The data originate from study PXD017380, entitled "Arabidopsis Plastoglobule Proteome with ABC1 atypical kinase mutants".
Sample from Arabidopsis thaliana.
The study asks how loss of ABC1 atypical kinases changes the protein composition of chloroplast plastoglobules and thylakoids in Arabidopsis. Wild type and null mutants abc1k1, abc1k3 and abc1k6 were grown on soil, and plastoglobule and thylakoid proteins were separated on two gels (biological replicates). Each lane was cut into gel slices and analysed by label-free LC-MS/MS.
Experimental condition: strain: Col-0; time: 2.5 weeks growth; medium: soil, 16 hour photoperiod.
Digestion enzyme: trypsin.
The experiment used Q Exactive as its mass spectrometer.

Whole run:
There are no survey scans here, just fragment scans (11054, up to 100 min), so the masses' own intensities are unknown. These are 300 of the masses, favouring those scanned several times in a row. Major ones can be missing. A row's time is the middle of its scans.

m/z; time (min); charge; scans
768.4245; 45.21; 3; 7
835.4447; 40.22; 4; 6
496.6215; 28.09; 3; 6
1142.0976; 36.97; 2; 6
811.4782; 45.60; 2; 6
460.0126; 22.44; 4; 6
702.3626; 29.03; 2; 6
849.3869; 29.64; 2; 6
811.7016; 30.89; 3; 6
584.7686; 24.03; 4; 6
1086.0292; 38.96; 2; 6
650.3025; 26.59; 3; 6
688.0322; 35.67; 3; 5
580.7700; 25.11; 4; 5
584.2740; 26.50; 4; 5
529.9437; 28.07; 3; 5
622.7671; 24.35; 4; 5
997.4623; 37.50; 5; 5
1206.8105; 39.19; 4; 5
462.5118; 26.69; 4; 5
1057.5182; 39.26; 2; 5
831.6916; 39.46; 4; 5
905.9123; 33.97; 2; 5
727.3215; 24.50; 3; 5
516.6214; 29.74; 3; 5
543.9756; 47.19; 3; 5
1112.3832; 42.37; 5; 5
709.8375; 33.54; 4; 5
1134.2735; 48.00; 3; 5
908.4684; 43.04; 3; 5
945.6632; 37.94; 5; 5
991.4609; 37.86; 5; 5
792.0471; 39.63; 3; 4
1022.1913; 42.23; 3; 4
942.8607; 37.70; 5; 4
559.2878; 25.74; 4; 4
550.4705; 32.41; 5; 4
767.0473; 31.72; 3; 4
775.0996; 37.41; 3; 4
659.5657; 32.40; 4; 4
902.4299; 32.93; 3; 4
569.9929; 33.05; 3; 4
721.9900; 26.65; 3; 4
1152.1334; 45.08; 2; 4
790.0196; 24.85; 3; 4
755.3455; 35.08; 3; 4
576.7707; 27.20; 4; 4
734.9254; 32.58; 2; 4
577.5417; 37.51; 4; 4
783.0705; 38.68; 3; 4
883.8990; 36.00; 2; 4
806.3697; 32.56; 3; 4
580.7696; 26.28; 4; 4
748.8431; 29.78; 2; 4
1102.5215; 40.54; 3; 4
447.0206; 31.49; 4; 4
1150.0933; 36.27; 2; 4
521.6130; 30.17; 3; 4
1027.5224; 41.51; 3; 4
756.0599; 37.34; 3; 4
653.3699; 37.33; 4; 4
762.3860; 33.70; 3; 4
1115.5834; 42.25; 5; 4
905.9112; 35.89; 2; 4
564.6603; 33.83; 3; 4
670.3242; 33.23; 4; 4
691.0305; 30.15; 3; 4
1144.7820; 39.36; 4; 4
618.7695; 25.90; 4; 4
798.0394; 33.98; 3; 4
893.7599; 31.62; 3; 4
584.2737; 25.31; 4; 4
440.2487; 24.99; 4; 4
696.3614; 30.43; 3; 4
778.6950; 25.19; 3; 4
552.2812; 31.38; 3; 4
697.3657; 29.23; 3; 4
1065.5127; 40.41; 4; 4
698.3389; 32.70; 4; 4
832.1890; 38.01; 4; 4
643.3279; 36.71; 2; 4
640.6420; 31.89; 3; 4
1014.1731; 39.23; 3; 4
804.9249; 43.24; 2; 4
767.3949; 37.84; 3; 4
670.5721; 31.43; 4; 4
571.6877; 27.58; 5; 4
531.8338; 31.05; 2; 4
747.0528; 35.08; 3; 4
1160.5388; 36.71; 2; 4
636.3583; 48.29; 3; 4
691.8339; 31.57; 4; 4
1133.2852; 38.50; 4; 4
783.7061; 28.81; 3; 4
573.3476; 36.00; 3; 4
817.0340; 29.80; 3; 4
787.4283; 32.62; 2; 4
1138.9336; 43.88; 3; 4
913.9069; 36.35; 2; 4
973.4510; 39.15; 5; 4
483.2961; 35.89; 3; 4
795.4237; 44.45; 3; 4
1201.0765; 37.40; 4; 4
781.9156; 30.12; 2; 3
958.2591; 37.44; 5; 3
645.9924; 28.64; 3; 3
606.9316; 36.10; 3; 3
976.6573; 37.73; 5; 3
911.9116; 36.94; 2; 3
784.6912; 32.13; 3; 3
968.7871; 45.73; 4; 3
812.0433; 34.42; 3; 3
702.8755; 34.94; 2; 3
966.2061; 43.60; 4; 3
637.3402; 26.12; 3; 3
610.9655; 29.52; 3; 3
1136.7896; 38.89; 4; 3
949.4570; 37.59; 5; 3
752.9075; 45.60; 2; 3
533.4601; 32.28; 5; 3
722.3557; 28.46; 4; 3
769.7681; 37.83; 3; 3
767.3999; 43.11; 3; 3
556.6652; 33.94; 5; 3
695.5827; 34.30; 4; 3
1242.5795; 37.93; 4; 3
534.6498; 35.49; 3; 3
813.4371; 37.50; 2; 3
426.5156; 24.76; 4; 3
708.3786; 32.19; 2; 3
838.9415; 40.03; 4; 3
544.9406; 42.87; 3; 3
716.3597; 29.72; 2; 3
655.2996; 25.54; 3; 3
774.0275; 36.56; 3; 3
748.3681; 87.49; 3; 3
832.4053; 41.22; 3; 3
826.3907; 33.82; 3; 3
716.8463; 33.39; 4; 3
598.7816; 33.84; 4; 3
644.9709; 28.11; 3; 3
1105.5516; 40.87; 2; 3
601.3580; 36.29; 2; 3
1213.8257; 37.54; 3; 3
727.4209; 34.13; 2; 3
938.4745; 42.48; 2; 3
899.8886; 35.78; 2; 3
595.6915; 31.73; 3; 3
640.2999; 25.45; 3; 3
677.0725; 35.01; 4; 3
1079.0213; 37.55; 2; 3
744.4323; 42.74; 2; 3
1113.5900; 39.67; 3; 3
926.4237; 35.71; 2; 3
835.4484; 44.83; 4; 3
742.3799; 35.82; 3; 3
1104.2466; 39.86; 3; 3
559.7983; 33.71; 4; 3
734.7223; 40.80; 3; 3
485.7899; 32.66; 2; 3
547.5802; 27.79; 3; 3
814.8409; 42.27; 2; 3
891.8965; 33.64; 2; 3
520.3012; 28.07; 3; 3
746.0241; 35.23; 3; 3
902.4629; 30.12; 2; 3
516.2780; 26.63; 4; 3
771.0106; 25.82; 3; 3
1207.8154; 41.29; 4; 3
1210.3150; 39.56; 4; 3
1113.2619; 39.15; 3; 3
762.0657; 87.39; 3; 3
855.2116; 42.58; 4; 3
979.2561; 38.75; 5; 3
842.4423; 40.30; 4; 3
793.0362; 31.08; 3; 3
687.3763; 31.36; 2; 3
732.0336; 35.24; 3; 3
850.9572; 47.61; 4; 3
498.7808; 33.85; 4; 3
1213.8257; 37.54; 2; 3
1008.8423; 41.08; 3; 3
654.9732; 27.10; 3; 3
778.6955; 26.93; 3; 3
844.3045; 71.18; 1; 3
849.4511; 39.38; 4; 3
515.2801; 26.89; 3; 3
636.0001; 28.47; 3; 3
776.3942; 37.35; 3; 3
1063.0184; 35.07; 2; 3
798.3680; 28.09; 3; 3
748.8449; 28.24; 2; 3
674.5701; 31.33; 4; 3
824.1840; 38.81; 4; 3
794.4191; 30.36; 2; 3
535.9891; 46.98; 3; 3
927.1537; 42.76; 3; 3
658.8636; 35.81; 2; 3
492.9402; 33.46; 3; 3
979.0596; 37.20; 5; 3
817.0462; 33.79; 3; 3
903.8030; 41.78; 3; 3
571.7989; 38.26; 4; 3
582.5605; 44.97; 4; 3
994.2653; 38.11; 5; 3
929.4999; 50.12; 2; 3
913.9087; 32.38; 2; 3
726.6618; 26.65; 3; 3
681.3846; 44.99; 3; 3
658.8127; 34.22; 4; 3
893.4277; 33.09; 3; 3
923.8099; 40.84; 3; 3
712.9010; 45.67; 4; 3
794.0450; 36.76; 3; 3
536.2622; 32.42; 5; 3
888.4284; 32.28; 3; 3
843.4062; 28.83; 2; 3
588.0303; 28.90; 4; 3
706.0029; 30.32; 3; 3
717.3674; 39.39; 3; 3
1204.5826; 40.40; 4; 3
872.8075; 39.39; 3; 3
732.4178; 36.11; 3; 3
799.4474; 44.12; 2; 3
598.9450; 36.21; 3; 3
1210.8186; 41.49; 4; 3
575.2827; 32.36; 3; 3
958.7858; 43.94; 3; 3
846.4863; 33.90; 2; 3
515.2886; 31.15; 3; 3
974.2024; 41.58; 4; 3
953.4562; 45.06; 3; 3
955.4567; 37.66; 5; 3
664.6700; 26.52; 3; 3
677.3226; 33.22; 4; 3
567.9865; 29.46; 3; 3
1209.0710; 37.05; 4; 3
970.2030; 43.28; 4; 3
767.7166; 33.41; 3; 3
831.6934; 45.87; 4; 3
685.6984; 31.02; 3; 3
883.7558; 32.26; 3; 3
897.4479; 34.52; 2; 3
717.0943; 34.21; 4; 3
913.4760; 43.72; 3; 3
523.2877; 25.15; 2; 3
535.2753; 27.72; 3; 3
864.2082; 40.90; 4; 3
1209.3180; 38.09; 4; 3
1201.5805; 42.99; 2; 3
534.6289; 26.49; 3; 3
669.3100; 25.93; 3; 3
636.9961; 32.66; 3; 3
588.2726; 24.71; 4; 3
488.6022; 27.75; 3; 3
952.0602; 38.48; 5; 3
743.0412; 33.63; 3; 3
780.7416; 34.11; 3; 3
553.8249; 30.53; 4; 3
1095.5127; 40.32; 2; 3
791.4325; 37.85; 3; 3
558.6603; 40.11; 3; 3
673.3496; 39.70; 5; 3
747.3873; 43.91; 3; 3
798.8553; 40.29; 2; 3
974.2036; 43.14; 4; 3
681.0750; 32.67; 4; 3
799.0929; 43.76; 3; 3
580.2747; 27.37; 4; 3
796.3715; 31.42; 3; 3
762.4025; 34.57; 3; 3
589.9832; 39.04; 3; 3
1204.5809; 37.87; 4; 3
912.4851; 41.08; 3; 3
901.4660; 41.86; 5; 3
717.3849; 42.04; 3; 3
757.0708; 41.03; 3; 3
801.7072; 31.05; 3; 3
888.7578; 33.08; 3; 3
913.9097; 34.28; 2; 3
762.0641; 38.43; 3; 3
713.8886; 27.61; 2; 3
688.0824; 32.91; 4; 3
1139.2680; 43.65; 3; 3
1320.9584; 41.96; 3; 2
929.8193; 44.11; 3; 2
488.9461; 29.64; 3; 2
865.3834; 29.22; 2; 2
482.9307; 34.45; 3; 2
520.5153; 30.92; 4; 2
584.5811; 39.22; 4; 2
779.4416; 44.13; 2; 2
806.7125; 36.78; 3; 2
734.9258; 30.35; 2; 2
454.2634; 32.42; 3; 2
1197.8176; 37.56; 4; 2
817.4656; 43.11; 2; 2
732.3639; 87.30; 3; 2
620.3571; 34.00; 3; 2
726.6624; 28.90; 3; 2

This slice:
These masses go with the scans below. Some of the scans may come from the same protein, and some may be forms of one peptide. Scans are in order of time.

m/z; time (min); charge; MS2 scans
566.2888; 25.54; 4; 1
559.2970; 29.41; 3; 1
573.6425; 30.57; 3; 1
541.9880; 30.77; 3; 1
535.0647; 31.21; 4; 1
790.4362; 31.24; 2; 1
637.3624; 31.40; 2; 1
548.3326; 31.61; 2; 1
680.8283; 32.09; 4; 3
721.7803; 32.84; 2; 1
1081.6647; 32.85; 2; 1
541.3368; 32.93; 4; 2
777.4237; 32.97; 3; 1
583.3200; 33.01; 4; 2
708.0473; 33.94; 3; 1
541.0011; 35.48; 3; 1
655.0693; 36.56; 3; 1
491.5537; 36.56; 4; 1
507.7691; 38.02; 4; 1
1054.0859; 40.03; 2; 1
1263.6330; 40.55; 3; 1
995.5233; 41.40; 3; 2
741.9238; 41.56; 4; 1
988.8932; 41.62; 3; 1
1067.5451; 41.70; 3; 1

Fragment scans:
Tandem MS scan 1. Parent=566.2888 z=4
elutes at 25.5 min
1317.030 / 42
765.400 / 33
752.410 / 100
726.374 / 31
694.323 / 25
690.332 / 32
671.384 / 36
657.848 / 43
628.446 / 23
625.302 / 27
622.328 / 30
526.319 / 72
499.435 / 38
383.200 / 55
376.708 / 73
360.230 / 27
Assignments:
y(6)^2	376.71
y(10)^2	622.33
b(17)^3	625.30
y(11)^2	657.85
b(7)-18	694.32
y(12)^2	726.37
y(6)	752.41
Ranking:
1. HDATVSTVHAFTKDPEHITR, probability 90%
Source protein: Bifunctional protein FolD 1, mitochondrial (FOLD1, A2RVV7)

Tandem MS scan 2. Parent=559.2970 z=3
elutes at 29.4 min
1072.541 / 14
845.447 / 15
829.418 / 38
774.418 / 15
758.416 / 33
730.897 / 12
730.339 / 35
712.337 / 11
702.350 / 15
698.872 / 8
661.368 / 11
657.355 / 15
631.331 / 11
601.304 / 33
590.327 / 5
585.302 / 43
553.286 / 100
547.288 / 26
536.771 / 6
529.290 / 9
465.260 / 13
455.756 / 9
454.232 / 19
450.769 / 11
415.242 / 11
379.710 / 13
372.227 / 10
Assignments:
internal-KDK	372.23
b(7)-18^2	415.24
y(4)	454.23
b(8)-17^2	465.26
b(9)-18^2	529.29
y(9)^2	536.77
parent-18^3	553.29
y(5)	601.30
b(11)-18^2	631.33
y(11)^2	657.36
b(6)-17	702.35
y(6)-18	712.34
y(6)	730.34
y(12)^2	730.90
y(13)^2	774.42
y(7)	829.42
y(9)	1072.54
Ranking:
1. QSFLKDKVEFGYSK, probability 99%
Source protein: Cystine lyase CORI3 (CORI3, Q9SUR6)

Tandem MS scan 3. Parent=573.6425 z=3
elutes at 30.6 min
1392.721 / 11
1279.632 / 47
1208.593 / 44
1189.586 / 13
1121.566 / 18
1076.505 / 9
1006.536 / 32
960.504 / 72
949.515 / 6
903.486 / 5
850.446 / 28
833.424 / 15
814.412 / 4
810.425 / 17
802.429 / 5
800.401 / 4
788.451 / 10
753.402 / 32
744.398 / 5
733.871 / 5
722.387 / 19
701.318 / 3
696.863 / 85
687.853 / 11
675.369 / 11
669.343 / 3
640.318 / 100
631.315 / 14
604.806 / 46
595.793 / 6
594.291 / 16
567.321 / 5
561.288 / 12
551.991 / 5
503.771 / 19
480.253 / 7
Assignments:
y(4)	480.25
y(9)^2	503.77
y(10)^2	561.29
y(5)	594.29
y(11)-18^2	595.79
y(11)^2	604.81
y(12)-18^2	631.32
y(12)^2	640.32
y(13)-18^2	687.85
y(13)^2	696.86
y(6)	722.39
y(14)-18^2	744.40
y(14)^2	753.40
y(15)^2	810.43
y(7)-17	833.42
y(7)	850.45
y(8)	949.52
y(9)	1006.54
y(10)	1121.57
y(11)	1208.59
y(12)	1279.63
y(13)	1392.72
Ranking:
1. VNILASDGVQKNFEGK, probability 99%
Source protein: Protease Do-like 8, chloroplastic (DEGP8, Q9LU10)

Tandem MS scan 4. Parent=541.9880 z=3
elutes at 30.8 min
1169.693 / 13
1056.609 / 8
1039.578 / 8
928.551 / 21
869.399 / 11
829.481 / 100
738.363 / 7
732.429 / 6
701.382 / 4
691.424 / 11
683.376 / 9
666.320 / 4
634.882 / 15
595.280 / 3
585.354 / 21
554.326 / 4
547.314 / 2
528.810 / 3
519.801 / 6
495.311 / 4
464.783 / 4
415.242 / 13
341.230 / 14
Assignments:
y(8)^2	415.24
y(9)^2	464.78
y(10)-18^2	519.80
y(10)^2	528.81
y(5)	547.31
y(11)^2	585.35
y(12)^2	634.88
y(13)^2	691.42
y(7)	732.43
y(8)	829.48
y(9)	928.55
y(10)-17	1039.58
y(10)	1056.61
y(11)	1169.69
Ranking:
1. NGALVLQVPGKSLAEK, probability 99%
Source protein: Protease Do-like 8, chloroplastic (DEGP8, Q9LU10)

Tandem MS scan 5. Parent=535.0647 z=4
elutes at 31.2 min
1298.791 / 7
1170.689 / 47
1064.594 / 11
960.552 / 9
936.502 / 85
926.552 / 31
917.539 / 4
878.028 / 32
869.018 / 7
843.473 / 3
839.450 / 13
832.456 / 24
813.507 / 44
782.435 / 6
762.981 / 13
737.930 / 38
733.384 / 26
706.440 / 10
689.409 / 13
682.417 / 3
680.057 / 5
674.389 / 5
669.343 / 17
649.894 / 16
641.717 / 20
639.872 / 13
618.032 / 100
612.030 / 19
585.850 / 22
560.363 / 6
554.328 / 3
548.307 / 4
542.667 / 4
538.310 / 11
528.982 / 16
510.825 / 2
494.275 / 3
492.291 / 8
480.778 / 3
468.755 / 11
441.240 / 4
Assignments:
internal-PETL	441.24
y(9)^2	480.78
y(15)^3	542.67
y(5)	548.31
y(11)^2	585.85
y(17)^3	618.03
y(18)^3	641.72
y(12)^2	649.89
y(19)^3	680.06
internal-PETLLK	682.42
y(13)^2	706.44
y(7)	733.38
y(14)^2	762.98
y(15)^2	813.51
y(8)	832.46
b(8)	839.45
y(16)-18^2	869.02
y(16)^2	878.03
y(17)-18^2	917.54
y(17)^2	926.55
y(9)	960.55
b(10)	1064.59
y(11)	1170.69
y(12)	1298.79
Ranking:
1. VDAPETLLKPIKVGQSNSLK, probability 99%
Source protein: Protease Do-like 8, chloroplastic (DEGP8, Q9LU10)

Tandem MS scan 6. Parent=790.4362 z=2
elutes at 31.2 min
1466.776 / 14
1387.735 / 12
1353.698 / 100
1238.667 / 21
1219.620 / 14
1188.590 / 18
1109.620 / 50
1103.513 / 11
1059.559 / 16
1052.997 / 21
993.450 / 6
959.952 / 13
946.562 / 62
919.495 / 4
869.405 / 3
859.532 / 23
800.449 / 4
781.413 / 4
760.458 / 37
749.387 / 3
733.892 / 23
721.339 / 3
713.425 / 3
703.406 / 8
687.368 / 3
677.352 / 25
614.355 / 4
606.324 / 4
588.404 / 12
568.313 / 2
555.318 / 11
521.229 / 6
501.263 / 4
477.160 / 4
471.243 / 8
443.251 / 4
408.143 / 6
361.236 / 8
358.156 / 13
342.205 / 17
Assignments:
b(3)	342.21
internal-DEY	408.14
a(4)	443.25
b(4)	471.24
internal-LDEY	521.23
y(10)^2	555.32
y(5)	588.40
y(12)^2	677.35
b(6)	721.34
y(13)^2	733.89
y(7)	760.46
parent-18^2	781.41
y(8)	859.53
y(9)	946.56
b(10)-17	1103.51
y(10)	1109.62
b(11)	1219.62
y(11)	1238.67
y(12)	1353.70
y(13)	1466.78
Ranking:
1. ILDEYSVGDKVTLK, probability 99%
Source protein: Protease Do-like 8, chloroplastic (DEGP8, Q9LU10)

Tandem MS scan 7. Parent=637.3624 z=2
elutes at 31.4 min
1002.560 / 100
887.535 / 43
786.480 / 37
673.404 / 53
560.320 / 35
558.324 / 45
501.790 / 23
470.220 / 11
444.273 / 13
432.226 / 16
Assignments:
y(3)	432.23
y(7)^2	444.27
b(5)-18	470.22
y(8)^2	501.79
y(9)^2	558.32
y(4)	560.32
y(5)	673.40
y(6)	786.48
y(7)	887.54
y(8)	1002.56
Ranking:
1. SAIDTLLKQER, probability 99%
Source protein: At1g19690 (At1g19690, Q147R9)

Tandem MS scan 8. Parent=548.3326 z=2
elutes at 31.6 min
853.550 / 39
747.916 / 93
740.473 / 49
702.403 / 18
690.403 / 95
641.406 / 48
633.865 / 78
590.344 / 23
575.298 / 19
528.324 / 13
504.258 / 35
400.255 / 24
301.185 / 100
Against scan 4, the neutral mass is about 528.29 Da lighter. Shifted by that mass: that scan's y(8) to 301.19 (y(3) here), y(9) to 400.26 (y(4) here), y(10) to 528.32 (y(5) here), y(11) to 641.41 (y(6) here).
Assignments:
y(3)	301.19
y(4)	400.26
y(5)	528.32
y(6)	641.41
y(7)	740.47
y(8)	853.55
Ranking:
1. NGALVLQVPGK, probability 99%
Source protein: Protease Do-like 8, chloroplastic (DEGP8, Q9LU10)

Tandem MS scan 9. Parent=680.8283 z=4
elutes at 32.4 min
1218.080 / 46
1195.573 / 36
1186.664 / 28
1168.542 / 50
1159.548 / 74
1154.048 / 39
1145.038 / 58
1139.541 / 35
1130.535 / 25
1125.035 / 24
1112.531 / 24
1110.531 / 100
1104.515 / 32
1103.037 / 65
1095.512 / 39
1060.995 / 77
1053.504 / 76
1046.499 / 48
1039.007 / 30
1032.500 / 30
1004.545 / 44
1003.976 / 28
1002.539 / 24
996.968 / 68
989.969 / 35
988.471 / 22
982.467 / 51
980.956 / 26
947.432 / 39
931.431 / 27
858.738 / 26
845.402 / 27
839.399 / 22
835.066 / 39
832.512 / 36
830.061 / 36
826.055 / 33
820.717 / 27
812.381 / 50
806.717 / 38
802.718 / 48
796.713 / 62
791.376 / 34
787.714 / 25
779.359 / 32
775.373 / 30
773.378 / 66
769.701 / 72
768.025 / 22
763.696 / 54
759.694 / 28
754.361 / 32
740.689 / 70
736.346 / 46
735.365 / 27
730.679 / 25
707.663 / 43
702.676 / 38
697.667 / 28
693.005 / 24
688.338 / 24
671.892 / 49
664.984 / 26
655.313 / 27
Assignments: none made
Ranking: none found

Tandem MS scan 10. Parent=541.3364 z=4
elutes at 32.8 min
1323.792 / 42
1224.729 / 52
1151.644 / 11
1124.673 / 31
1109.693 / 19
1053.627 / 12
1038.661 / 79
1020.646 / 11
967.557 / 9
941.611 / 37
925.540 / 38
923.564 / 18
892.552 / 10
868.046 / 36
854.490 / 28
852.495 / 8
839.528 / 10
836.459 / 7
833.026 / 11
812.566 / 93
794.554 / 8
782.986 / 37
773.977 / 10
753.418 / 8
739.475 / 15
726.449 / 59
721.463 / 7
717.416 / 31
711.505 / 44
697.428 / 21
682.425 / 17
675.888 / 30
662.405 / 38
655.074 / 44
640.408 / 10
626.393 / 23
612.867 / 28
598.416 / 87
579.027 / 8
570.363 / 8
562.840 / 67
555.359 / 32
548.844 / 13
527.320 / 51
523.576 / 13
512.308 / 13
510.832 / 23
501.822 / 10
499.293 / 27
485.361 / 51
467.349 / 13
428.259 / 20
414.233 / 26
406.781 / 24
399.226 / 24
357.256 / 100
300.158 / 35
Assignments:
internal-DLA	300.16
y(3)	357.26
internal-DLAV	399.23
y(7)^2	406.78
b(4)	428.26
b(5)	499.29
y(9)-18^2	510.83
y(19)^4	523.58
b(10)^2	527.32
y(10)^2	555.36
b(11)^2	562.84
y(16)^3	579.03
y(11)^2	612.87
y(18)^3	655.07
y(12)^2	662.41
b(13)^2	675.89
y(6)	711.51
b(14)-18^2	717.42
y(13)^2	726.45
y(14)-18^2	773.98
y(14)^2	782.99
y(7)-18	794.55
y(7)	812.57
b(8)	839.53
y(16)^2	868.05
y(8)	941.61
y(9)-18	1020.65
y(9)	1038.66
b(10)	1053.63
y(10)	1109.69
b(11)	1124.67
y(11)	1224.73
y(12)	1323.79
Ranking:
1. AKDLAVLKVDAPETLLKPIK, probability 99%
Source protein: Protease Do-like 8, chloroplastic (DEGP8, Q9LU10)

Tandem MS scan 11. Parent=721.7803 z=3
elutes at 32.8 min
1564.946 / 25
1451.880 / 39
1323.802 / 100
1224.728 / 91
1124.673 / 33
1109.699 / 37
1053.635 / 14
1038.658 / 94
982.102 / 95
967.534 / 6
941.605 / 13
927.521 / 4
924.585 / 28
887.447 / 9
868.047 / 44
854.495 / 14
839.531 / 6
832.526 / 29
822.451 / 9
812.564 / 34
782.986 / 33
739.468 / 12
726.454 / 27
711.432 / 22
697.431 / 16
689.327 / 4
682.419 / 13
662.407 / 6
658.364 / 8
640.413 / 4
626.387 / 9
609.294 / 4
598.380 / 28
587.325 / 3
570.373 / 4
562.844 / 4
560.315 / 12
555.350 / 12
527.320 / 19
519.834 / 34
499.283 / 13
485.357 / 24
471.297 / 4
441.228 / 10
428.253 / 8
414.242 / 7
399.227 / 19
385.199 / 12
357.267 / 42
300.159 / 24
Assignments:
internal-DLAV	399.23
b(4)	428.25
y(8)^2	471.30
b(5)	499.28
y(9)^2	519.83
b(10)^2	527.32
y(10)^2	555.35
b(11)^2	562.84
y(12)^2	662.41
internal-PETLLK	682.42
b(7)	711.43
y(13)^2	726.45
y(14)^2	782.99
y(7)	812.56
y(15)^2	832.53
b(8)	839.53
y(16)^2	868.05
y(17)^2	924.59
y(8)	941.61
y(18)^2	982.10
y(9)	1038.66
b(10)	1053.64
y(10)	1109.70
b(11)	1124.67
y(11)	1224.73
y(12)	1323.80
y(13)	1451.88
y(14)	1564.95
Ranking:
1. AKDLAVLKVDAPETLLKPIK as its M+1 isotope, probability 99%
Source protein: Protease Do-like 8, chloroplastic (DEGP8, Q9LU10)

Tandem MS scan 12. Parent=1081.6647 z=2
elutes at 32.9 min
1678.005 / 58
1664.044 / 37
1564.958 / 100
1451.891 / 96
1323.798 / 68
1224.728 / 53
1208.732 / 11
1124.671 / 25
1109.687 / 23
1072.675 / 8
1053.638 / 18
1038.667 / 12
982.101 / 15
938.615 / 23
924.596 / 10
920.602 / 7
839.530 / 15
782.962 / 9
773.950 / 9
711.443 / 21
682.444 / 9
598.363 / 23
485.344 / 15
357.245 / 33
The same neutral mass as scan 10, at another charge and at about the same time. Recurring here: scan 10's b(8), b(10), b(11), y(9), y(10), y(11) and y(12).
Assignments:
y(3)	357.25
y(4)	485.34
b(6)	598.36
b(7)	711.44
b(15)-18^2	773.95
b(15)^2	782.96
b(8)	839.53
b(9)-18	920.60
y(17)^2	924.60
b(9)	938.62
y(18)^2	982.10
y(9)	1038.67
b(10)	1053.64
parent-18^2	1072.68
y(10)	1109.69
b(11)	1124.67
y(11)	1224.73
y(12)	1323.80
y(13)	1451.89
y(14)	1564.96
y(15)	1664.04
b(16)	1678.01
Ranking:
1. AKDLAVLKVDAPETLLKPIK, probability 99%
Source protein: Protease Do-like 8, chloroplastic (DEGP8, Q9LU10)

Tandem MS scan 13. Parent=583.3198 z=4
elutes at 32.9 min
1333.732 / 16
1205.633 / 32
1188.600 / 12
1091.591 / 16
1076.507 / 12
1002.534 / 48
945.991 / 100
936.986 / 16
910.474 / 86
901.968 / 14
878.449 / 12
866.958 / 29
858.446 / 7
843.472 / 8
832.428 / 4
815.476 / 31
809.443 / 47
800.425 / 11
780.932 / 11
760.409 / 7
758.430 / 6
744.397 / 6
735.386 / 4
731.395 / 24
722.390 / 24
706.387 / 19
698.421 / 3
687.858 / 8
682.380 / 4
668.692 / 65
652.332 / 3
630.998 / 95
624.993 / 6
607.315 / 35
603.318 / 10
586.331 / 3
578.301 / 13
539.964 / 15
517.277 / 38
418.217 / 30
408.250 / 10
Relative to scan 3, the neutral mass is about 611.34 Da heavier. Moved by the same mass, divided by the ion's charge: that scan's y(4) to 1091.59 (y(10) here), y(5) to 1205.63 (y(11) here), y(6) to 1333.73 (y(12) here), y(9)^2 to 809.44 (y(15)^2 here), y(10)^2 to 866.96 (y(16)^2 here).
Assignments:
y(5)	517.28
y(15)^3	539.96
y(16)^3	578.30
y(11)^2	603.32
y(17)^3	607.32
y(18)^3	631.00
y(19)^3	668.69
y(20)^3	706.39
y(13)-18^2	722.39
y(13)^2	731.40
y(21)^3	744.40
y(14)^2	780.93
y(15)^2	809.44
y(8)	815.48
y(16)-17^2	858.45
y(16)^2	866.96
y(17)-17^2	901.97
y(17)^2	910.47
y(18)-18^2	936.99
y(18)^2	945.99
y(19)^2	1002.53
y(10)	1091.59
y(11)-17	1188.60
y(11)	1205.63
y(12)	1333.73
Ranking:
1. VNILASDGVQKNFEGKLVGADR, probability 99%
Source protein: Protease Do-like 8, chloroplastic (DEGP8, Q9LU10)

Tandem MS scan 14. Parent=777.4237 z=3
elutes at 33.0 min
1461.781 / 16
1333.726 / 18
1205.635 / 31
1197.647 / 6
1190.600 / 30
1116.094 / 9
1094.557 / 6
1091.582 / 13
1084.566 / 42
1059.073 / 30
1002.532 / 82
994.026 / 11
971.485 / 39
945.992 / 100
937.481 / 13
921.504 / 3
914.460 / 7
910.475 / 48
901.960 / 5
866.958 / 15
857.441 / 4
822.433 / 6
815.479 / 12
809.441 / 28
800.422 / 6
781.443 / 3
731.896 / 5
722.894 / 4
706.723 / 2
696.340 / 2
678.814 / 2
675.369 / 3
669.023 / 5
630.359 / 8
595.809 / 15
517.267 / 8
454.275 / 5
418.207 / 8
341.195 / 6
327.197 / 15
The same neutral mass as scan 13, at another charge and at about the same time. The peaks in common include that scan's y(10), y(11), y(12), y(15)^2, y(16)^2, y(17)^2, y(18)^2 and y(19)^2.
Assignments:
b(3)	327.20
y(4)	418.21
y(5)	517.27
y(6)	630.36
y(13)-17^2	722.89
y(15)-18^2	800.42
y(15)^2	809.44
y(8)	815.48
y(16)^2	866.96
y(17)-17^2	901.96
y(17)^2	910.48
y(18)-17^2	937.48
y(18)^2	945.99
y(19)-17^2	994.03
y(19)^2	1002.53
y(20)^2	1059.07
y(10)	1091.58
y(21)^2	1116.09
y(11)	1205.64
y(12)	1333.73
y(13)	1461.78
Ranking:
1. VNILASDGVQKNFEGKLVGADR, probability 99%
Source protein: Protease Do-like 8, chloroplastic (DEGP8, Q9LU10)

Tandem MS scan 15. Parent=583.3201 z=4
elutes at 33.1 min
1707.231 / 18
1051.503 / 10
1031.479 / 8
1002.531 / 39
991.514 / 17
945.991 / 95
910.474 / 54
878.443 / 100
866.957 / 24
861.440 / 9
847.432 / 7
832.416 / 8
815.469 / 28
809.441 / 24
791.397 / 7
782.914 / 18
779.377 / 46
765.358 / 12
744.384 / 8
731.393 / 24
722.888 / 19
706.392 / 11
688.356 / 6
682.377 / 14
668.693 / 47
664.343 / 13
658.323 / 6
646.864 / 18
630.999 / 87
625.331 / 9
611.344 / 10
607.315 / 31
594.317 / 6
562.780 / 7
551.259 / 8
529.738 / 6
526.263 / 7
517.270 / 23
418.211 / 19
The same precursor as scan 13 and at about the same time. Recurring here: that scan's y(17)^2, y(17)^3, y(18)^2, y(18)^3, y(19)^2, y(19)^3, y(20)^3 and y(21)^3.
Assignments:
y(4)	418.21
y(5)	517.27
y(11)-18^2	594.32
y(17)^3	607.32
b(12)-18^2	611.34
y(18)^3	631.00
y(19)^3	668.69
y(20)^3	706.39
y(13)-17^2	722.89
y(13)^2	731.39
y(21)^3	744.38
y(15)^2	809.44
y(8)	815.47
y(16)^2	866.96
y(17)^2	910.47
y(18)^2	945.99
y(19)^2	1002.53
Ranking:
1. VNILASDGVQKNFEGKLVGADR, probability 99%
Source protein: Protease Do-like 8, chloroplastic (DEGP8, Q9LU10)

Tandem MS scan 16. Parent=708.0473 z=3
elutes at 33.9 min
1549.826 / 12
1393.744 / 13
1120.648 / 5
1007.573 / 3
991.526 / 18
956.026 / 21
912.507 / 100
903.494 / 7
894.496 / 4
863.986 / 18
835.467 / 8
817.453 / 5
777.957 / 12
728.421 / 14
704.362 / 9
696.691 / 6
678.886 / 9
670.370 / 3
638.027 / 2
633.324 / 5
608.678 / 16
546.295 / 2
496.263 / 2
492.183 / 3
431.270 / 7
Assignments:
y(4)	431.27
y(5)	546.30
y(18)^3	608.68
y(6)	633.32
y(13)-17^2	670.37
y(13)^2	678.89
y(7)	704.36
y(14)^2	728.42
y(15)^2	777.96
y(8)	817.45
y(16)^2	835.47
y(17)^2	863.99
y(18)-18^2	903.49
y(18)^2	912.51
y(19)^2	956.03
Ranking:
1. NPSPGDVVGRVNILASDGVQK, probability 99%
Source protein: Protease Do-like 8, chloroplastic (DEGP8, Q9LU10)

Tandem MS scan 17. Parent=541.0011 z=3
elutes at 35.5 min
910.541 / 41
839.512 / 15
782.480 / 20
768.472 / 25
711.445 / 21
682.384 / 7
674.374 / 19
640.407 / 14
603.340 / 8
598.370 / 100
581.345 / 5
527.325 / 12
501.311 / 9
Assignments:
y(4)	501.31
b(5)	527.33
y(5)-17	581.35
y(5)	598.37
b(6)	640.41
b(7)	711.45
y(7)	768.47
b(8)	782.48
y(8)	839.51
b(10)	910.54
Ranking:
1. KADIVIAAAGIPNLVR, probability 99%
Source protein: Bifunctional protein FolD 1, mitochondrial (FOLD1, A2RVV7)

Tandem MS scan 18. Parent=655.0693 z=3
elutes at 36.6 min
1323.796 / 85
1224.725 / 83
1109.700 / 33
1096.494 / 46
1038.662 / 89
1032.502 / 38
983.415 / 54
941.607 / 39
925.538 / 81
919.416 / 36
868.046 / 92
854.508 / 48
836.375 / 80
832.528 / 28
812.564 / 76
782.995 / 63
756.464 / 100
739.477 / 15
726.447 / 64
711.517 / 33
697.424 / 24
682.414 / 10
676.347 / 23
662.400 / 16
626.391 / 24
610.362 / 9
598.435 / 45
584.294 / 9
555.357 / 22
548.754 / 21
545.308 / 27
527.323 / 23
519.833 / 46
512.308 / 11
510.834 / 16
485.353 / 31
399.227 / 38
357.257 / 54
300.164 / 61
Compared with scan 12, this peptide measures about 199.13 Da lighter. Shared peaks include scan 12's y(4), y(9), y(10), y(11) and y(12). Moved by the same mass: that scan's b(6) to 399.23 (b(4) here), b(7) to 512.31 (b(5) here), b(9) to 739.48 (b(7) here), b(10) to 854.51 (b(8) here), b(11) to 925.54 (b(9) here).
Assignments:
y(3)	357.26
b(4)	399.23
y(4)	485.35
y(9)-18^2	510.83
b(5)	512.31
y(9)^2	519.83
y(10)^2	555.36
y(5)	598.44
y(12)^2	662.40
internal-PETLLK	682.41
y(6)	711.52
y(13)^2	726.45
b(7)	739.48
y(14)^2	783.00
y(7)	812.56
y(15)^2	832.53
b(8)	854.51
y(16)^2	868.05
b(9)	925.54
y(8)	941.61
y(9)	1038.66
y(10)	1109.70
y(11)	1224.73
y(12)	1323.80
Ranking:
1. DLAVLKVDAPETLLKPIK, probability 99%
Source protein: Protease Do-like 8, chloroplastic (DEGP8, Q9LU10)

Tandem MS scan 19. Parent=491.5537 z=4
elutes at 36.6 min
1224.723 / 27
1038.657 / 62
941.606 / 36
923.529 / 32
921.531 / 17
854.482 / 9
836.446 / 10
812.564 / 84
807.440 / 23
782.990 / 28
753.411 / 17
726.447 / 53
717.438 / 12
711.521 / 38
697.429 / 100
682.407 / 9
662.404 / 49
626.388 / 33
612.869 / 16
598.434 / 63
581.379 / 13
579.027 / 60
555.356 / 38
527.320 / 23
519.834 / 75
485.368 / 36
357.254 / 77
The same neutral mass as scan 18, at another charge and at about the same time. Shared peaks include that scan's y(8), y(9), y(9)^2, y(10)^2, y(11), y(12)^2, y(13)^2 and y(14)^2.
Assignments:
y(3)	357.25
y(9)^2	519.83
y(10)^2	555.36
y(16)^3	579.03
y(5)	598.43
y(11)^2	612.87
y(12)^2	662.40
y(6)	711.52
y(13)-18^2	717.44
y(13)^2	726.45
y(14)^2	782.99
y(7)	812.56
b(8)	854.48
y(8)	941.61
y(9)	1038.66
y(11)	1224.72
Ranking:
1. DLAVLKVDAPETLLKPIK, probability 99%
Source protein: Protease Do-like 8, chloroplastic (DEGP8, Q9LU10)

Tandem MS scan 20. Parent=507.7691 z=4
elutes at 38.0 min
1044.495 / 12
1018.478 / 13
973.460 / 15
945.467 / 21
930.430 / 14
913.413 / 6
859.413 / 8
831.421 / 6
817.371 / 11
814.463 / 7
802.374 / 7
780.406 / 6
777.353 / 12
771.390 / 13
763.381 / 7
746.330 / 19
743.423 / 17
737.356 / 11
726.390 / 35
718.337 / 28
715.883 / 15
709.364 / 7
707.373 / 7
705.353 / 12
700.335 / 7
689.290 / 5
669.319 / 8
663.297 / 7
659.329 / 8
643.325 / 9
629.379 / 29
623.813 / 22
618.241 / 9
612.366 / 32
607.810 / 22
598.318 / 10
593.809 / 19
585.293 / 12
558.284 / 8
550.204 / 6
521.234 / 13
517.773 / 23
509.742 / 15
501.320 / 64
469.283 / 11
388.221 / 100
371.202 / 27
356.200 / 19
Assignments:
b(4)	356.20
y(3)-17	371.20
b(5)	469.28
y(4)	501.32
b(6)	598.32
y(11)^2	623.81
y(5)	629.38
y(12)^2	659.33
y(13)-17^2	707.37
y(13)^2	715.88
y(6)-17	726.39
y(6)	743.42
y(14)-18^2	771.39
y(14)^2	780.41
y(7)	814.46
b(10)	1018.48
Ranking:
1. AGINIELAPDPVANQLNVR and an aluminium ion in place of three protons (+23.958 Da), position not fixed by the fragments, probability 90%
Source protein: Protease Do-like 8, chloroplastic (DEGP8, Q9LU10)

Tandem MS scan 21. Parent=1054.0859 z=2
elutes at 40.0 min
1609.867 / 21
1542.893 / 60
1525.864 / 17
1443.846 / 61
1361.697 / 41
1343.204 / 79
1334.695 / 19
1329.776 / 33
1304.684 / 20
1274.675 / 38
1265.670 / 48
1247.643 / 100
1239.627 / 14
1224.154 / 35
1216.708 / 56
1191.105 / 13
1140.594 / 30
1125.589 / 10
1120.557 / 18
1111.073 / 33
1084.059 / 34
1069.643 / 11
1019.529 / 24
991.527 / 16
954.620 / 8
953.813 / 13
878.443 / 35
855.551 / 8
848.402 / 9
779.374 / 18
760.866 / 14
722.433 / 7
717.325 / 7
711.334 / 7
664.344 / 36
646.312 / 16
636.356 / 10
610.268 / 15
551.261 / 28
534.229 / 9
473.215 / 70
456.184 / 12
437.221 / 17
Assignments:
b(6)-18	646.31
b(6)	664.34
y(12)^2	722.43
y(7)	855.55
y(8)	954.62
y(9)	1069.64
y(10)	1216.71
y(11)	1329.78
y(12)	1443.85
y(13)-17	1525.86
y(13)	1542.89
Ranking:
1. NTYSVVNIFDVTLRPQLK, probability 90%
Source protein: Protease Do-like 8, chloroplastic (DEGP8, Q9LU10)

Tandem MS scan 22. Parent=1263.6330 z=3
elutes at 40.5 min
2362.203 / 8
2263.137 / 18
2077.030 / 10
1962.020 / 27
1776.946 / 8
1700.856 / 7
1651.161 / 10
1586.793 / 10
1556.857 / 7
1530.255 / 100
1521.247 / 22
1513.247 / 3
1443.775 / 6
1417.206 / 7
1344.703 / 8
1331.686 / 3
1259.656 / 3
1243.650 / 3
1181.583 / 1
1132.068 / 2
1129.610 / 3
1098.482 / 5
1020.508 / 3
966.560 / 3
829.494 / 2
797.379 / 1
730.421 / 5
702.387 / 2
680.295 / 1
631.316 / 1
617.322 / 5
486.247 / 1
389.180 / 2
Assignments:
b(4)	389.18
y(7)	730.42
y(8)	829.49
y(9)	966.56
y(10)	1129.61
y(20)^2	1132.07
y(21)^2	1181.58
y(11)	1243.65
y(23)^2	1259.66
y(25)^2	1331.69
y(12)	1344.70
y(27)^2	1417.21
y(13)	1443.78
b(29)-18^2	1521.25
b(29)^2	1530.26
y(14)	1556.86
b(30)^2	1586.79
y(32)^2	1700.86
y(16)	1776.95
y(18)	1962.02
y(19)	2077.03
y(20)	2263.14
y(21)	2362.20
Ranking:
1. MTGVVEIPEGNGSGVVWDGQGYIVTNYHVIGNALSR, probability 99%
Source protein: Protease Do-like 8, chloroplastic (DEGP8, Q9LU10)

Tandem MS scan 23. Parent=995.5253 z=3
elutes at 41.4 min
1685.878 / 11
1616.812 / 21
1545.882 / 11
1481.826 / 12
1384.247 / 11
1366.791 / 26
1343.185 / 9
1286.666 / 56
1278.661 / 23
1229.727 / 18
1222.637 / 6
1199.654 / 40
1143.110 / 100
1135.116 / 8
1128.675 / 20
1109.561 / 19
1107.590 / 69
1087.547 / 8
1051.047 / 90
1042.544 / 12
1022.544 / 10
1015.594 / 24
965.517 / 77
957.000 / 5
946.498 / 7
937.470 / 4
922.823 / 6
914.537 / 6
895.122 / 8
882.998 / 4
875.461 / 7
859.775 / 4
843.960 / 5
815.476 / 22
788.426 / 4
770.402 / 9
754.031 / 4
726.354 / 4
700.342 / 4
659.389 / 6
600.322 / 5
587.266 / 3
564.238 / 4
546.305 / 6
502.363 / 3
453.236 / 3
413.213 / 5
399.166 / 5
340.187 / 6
Assignments:
b(4)	413.21
y(5)	546.31
b(5)	587.27
y(6)	659.39
b(6)	700.34
y(8)	815.48
y(9)	914.54
y(18)-17^2	957.00
y(18)^2	965.52
y(10)	1015.59
y(19)^2	1022.54
y(20)-17^2	1042.54
y(20)^2	1051.05
y(21)^2	1107.59
y(11)	1128.68
y(22)^2	1143.11
y(23)^2	1199.65
y(12)	1229.73
y(24)^2	1286.67
y(13)	1366.79
y(14)	1481.83
y(16)	1685.88
Ranking:
1. VGQQC(+71.04)LAIGNPFGFDHTLTVGVISGLNR, probability 90%
Source protein: Protease Do-like 8, chloroplastic (DEGP8, Q9LU10)

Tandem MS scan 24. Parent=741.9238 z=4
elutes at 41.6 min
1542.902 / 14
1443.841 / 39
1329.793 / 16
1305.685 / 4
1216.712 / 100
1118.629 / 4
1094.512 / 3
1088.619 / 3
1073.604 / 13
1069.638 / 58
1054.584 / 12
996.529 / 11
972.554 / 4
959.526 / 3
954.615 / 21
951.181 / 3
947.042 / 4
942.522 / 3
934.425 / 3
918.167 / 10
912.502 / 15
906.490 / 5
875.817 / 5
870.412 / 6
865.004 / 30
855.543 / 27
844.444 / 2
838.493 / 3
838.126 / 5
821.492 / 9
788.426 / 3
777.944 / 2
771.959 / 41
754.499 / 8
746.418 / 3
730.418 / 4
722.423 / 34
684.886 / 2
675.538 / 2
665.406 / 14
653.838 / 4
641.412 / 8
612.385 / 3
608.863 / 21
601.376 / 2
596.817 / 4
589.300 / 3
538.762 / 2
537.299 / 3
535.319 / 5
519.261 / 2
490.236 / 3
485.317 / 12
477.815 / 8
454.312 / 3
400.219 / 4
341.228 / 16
Relative to scan 21, this peptide measures about 857.51 Da heavier. Recurring here: that scan's y(7), y(8), y(9), y(10), y(11), y(12), y(12)^2 and y(13).
Assignments:
internal-SVVN	400.22
b(4)	454.31
y(8)^2	477.82
y(4)	485.32
internal-NIFD	490.24
internal-FEKN	519.26
y(9)^2	535.32
b(9)^2	537.30
b(5)	601.38
y(10)^2	608.86
y(5)	641.41
b(11)-17^2	653.84
y(11)^2	665.41
y(12)^2	722.42
b(6)	730.42
y(6)	754.50
y(13)^2	771.96
y(14)^2	821.49
y(7)	855.54
y(15)^2	865.00
y(23)^3	918.17
y(8)	954.62
b(8)	972.55
y(9)	1069.64
b(9)	1073.60
y(10)	1216.71
b(11)-18	1305.69
y(11)	1329.79
y(12)	1443.84
y(13)	1542.90
Ranking:
1. IVQLFEKNTYSVVNIFDVTLRPQLK, probability 99%
Source protein: Protease Do-like 8, chloroplastic (DEGP8, Q9LU10)

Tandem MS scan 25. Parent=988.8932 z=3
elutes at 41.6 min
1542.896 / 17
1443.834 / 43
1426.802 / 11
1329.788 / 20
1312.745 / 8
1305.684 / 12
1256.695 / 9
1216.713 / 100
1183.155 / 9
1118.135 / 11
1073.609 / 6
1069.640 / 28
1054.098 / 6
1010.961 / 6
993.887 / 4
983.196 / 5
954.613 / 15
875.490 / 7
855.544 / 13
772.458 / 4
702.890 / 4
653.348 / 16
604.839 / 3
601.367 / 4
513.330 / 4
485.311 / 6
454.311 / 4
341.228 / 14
Same neutral mass as scan 24, at another charge and at about the same time. Recurring here: that scan's y(4), y(7), y(8), y(9), y(10), y(11), y(12) and y(13).
Assignments:
b(4)	454.31
y(4)	485.31
b(5)	601.37
b(11)-18^2	653.35
b(12)-18^2	702.89
y(7)	855.54
y(22)^3	875.49
y(8)	954.61
parent-17^3	983.20
y(18)^2	1054.10
y(9)	1069.64
b(9)	1073.61
y(19)^2	1118.14
y(10)	1216.71
b(11)-18	1305.68
y(22)^2	1312.75
y(11)	1329.79
y(12)-17	1426.80
y(12)	1443.83
y(13)	1542.90
Ranking:
1. IVQLFEKNTYSVVNIFDVTLRPQLK, probability 99%
Source protein: Protease Do-like 8, chloroplastic (DEGP8, Q9LU10)

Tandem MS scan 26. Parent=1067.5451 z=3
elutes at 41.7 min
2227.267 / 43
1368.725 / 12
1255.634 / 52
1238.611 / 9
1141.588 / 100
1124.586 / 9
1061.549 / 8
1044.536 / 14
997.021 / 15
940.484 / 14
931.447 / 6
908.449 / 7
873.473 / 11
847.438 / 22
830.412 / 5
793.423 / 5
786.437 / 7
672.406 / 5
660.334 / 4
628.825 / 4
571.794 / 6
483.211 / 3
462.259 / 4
Assignments:
y(4)	462.26
y(6)	672.41
y(8)	786.44
b(8)-18	830.41
y(9)	873.47
b(9)-18	931.45
y(11)	1044.54
parent-18^3	1061.55
y(12)	1141.59
y(13)-17	1238.61
y(13)	1255.63
y(14)	1368.73
Ranking:
1. DIFSQTGVTIGGGIQTDAAINPGNSGGPLLDSK, probability 90%
Source protein: Protease Do-like 8, chloroplastic (DEGP8, Q9LU10)

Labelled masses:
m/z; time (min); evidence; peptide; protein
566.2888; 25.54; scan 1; HDATVSTVHAFTKDPEHITR; FOLD1
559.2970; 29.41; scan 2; QSFLKDKVEFGYSK; CORI3
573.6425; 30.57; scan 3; VNILASDGVQKNFEGK; DEGP8
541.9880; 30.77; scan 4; NGALVLQVPGKSLAEK; DEGP8
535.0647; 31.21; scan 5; VDAPETLLKPIKVGQSNSLK; DEGP8
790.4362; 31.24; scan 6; ILDEYSVGDKVTLK; DEGP8
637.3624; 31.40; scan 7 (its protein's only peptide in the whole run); SAIDTLLKQER; At1g19690 (Q147R9) (rests on one peptide)
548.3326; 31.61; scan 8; NGALVLQVPGK; DEGP8
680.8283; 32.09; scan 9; unassigned; -
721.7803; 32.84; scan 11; AKDLAVLKVDAPETLLKPIK as its M+1 isotope; DEGP8
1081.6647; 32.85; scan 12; AKDLAVLKVDAPETLLKPIK; DEGP8
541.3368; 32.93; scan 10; AKDLAVLKVDAPETLLKPIK; DEGP8
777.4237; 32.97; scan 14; VNILASDGVQKNFEGKLVGADR; DEGP8
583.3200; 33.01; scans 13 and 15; VNILASDGVQKNFEGKLVGADR; DEGP8
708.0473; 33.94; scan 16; NPSPGDVVGRVNILASDGVQK; DEGP8
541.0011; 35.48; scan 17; KADIVIAAAGIPNLVR; FOLD1
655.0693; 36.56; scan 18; DLAVLKVDAPETLLKPIK; DEGP8
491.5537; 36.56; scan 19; DLAVLKVDAPETLLKPIK; DEGP8
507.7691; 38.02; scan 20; AGINIELAPDPVANQLNVR with an aluminium ion in place of three protons (+23.958 Da) (unlocalised); DEGP8
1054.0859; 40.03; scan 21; NTYSVVNIFDVTLRPQLK; DEGP8
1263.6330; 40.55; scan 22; MTGVVEIPEGNGSGVVWDGQGYIVTNYHVIGNALSR; DEGP8
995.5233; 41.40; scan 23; VGQQC(+71.04)LAIGNPFGFDHTLTVGVISGLNR; DEGP8
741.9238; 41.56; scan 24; IVQLFEKNTYSVVNIFDVTLRPQLK; DEGP8
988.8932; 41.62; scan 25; IVQLFEKNTYSVVNIFDVTLRPQLK; DEGP8
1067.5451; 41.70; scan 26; DIFSQTGVTIGGGIQTDAAINPGNSGGPLLDSK; DEGP8

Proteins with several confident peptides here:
- Scans 1 and 17: 2 peptides of Bifunctional protein FolD 1, mitochondrial (FOLD1, A2RVV7). These scans cover residues 244-279 of its 352 residues.
- Scans 3, 4, 5, 6, 8, 10, 11, 12, 13, 14, 15, 16, 18, 19, 20, 21, 22, 23, 24, 25 and 26: 15 peptides of Protease Do-like 8, chloroplastic (DEGP8, Q9LU10). These scans cover residues 119-300, 345-379 and 416-429 of its 448 residues.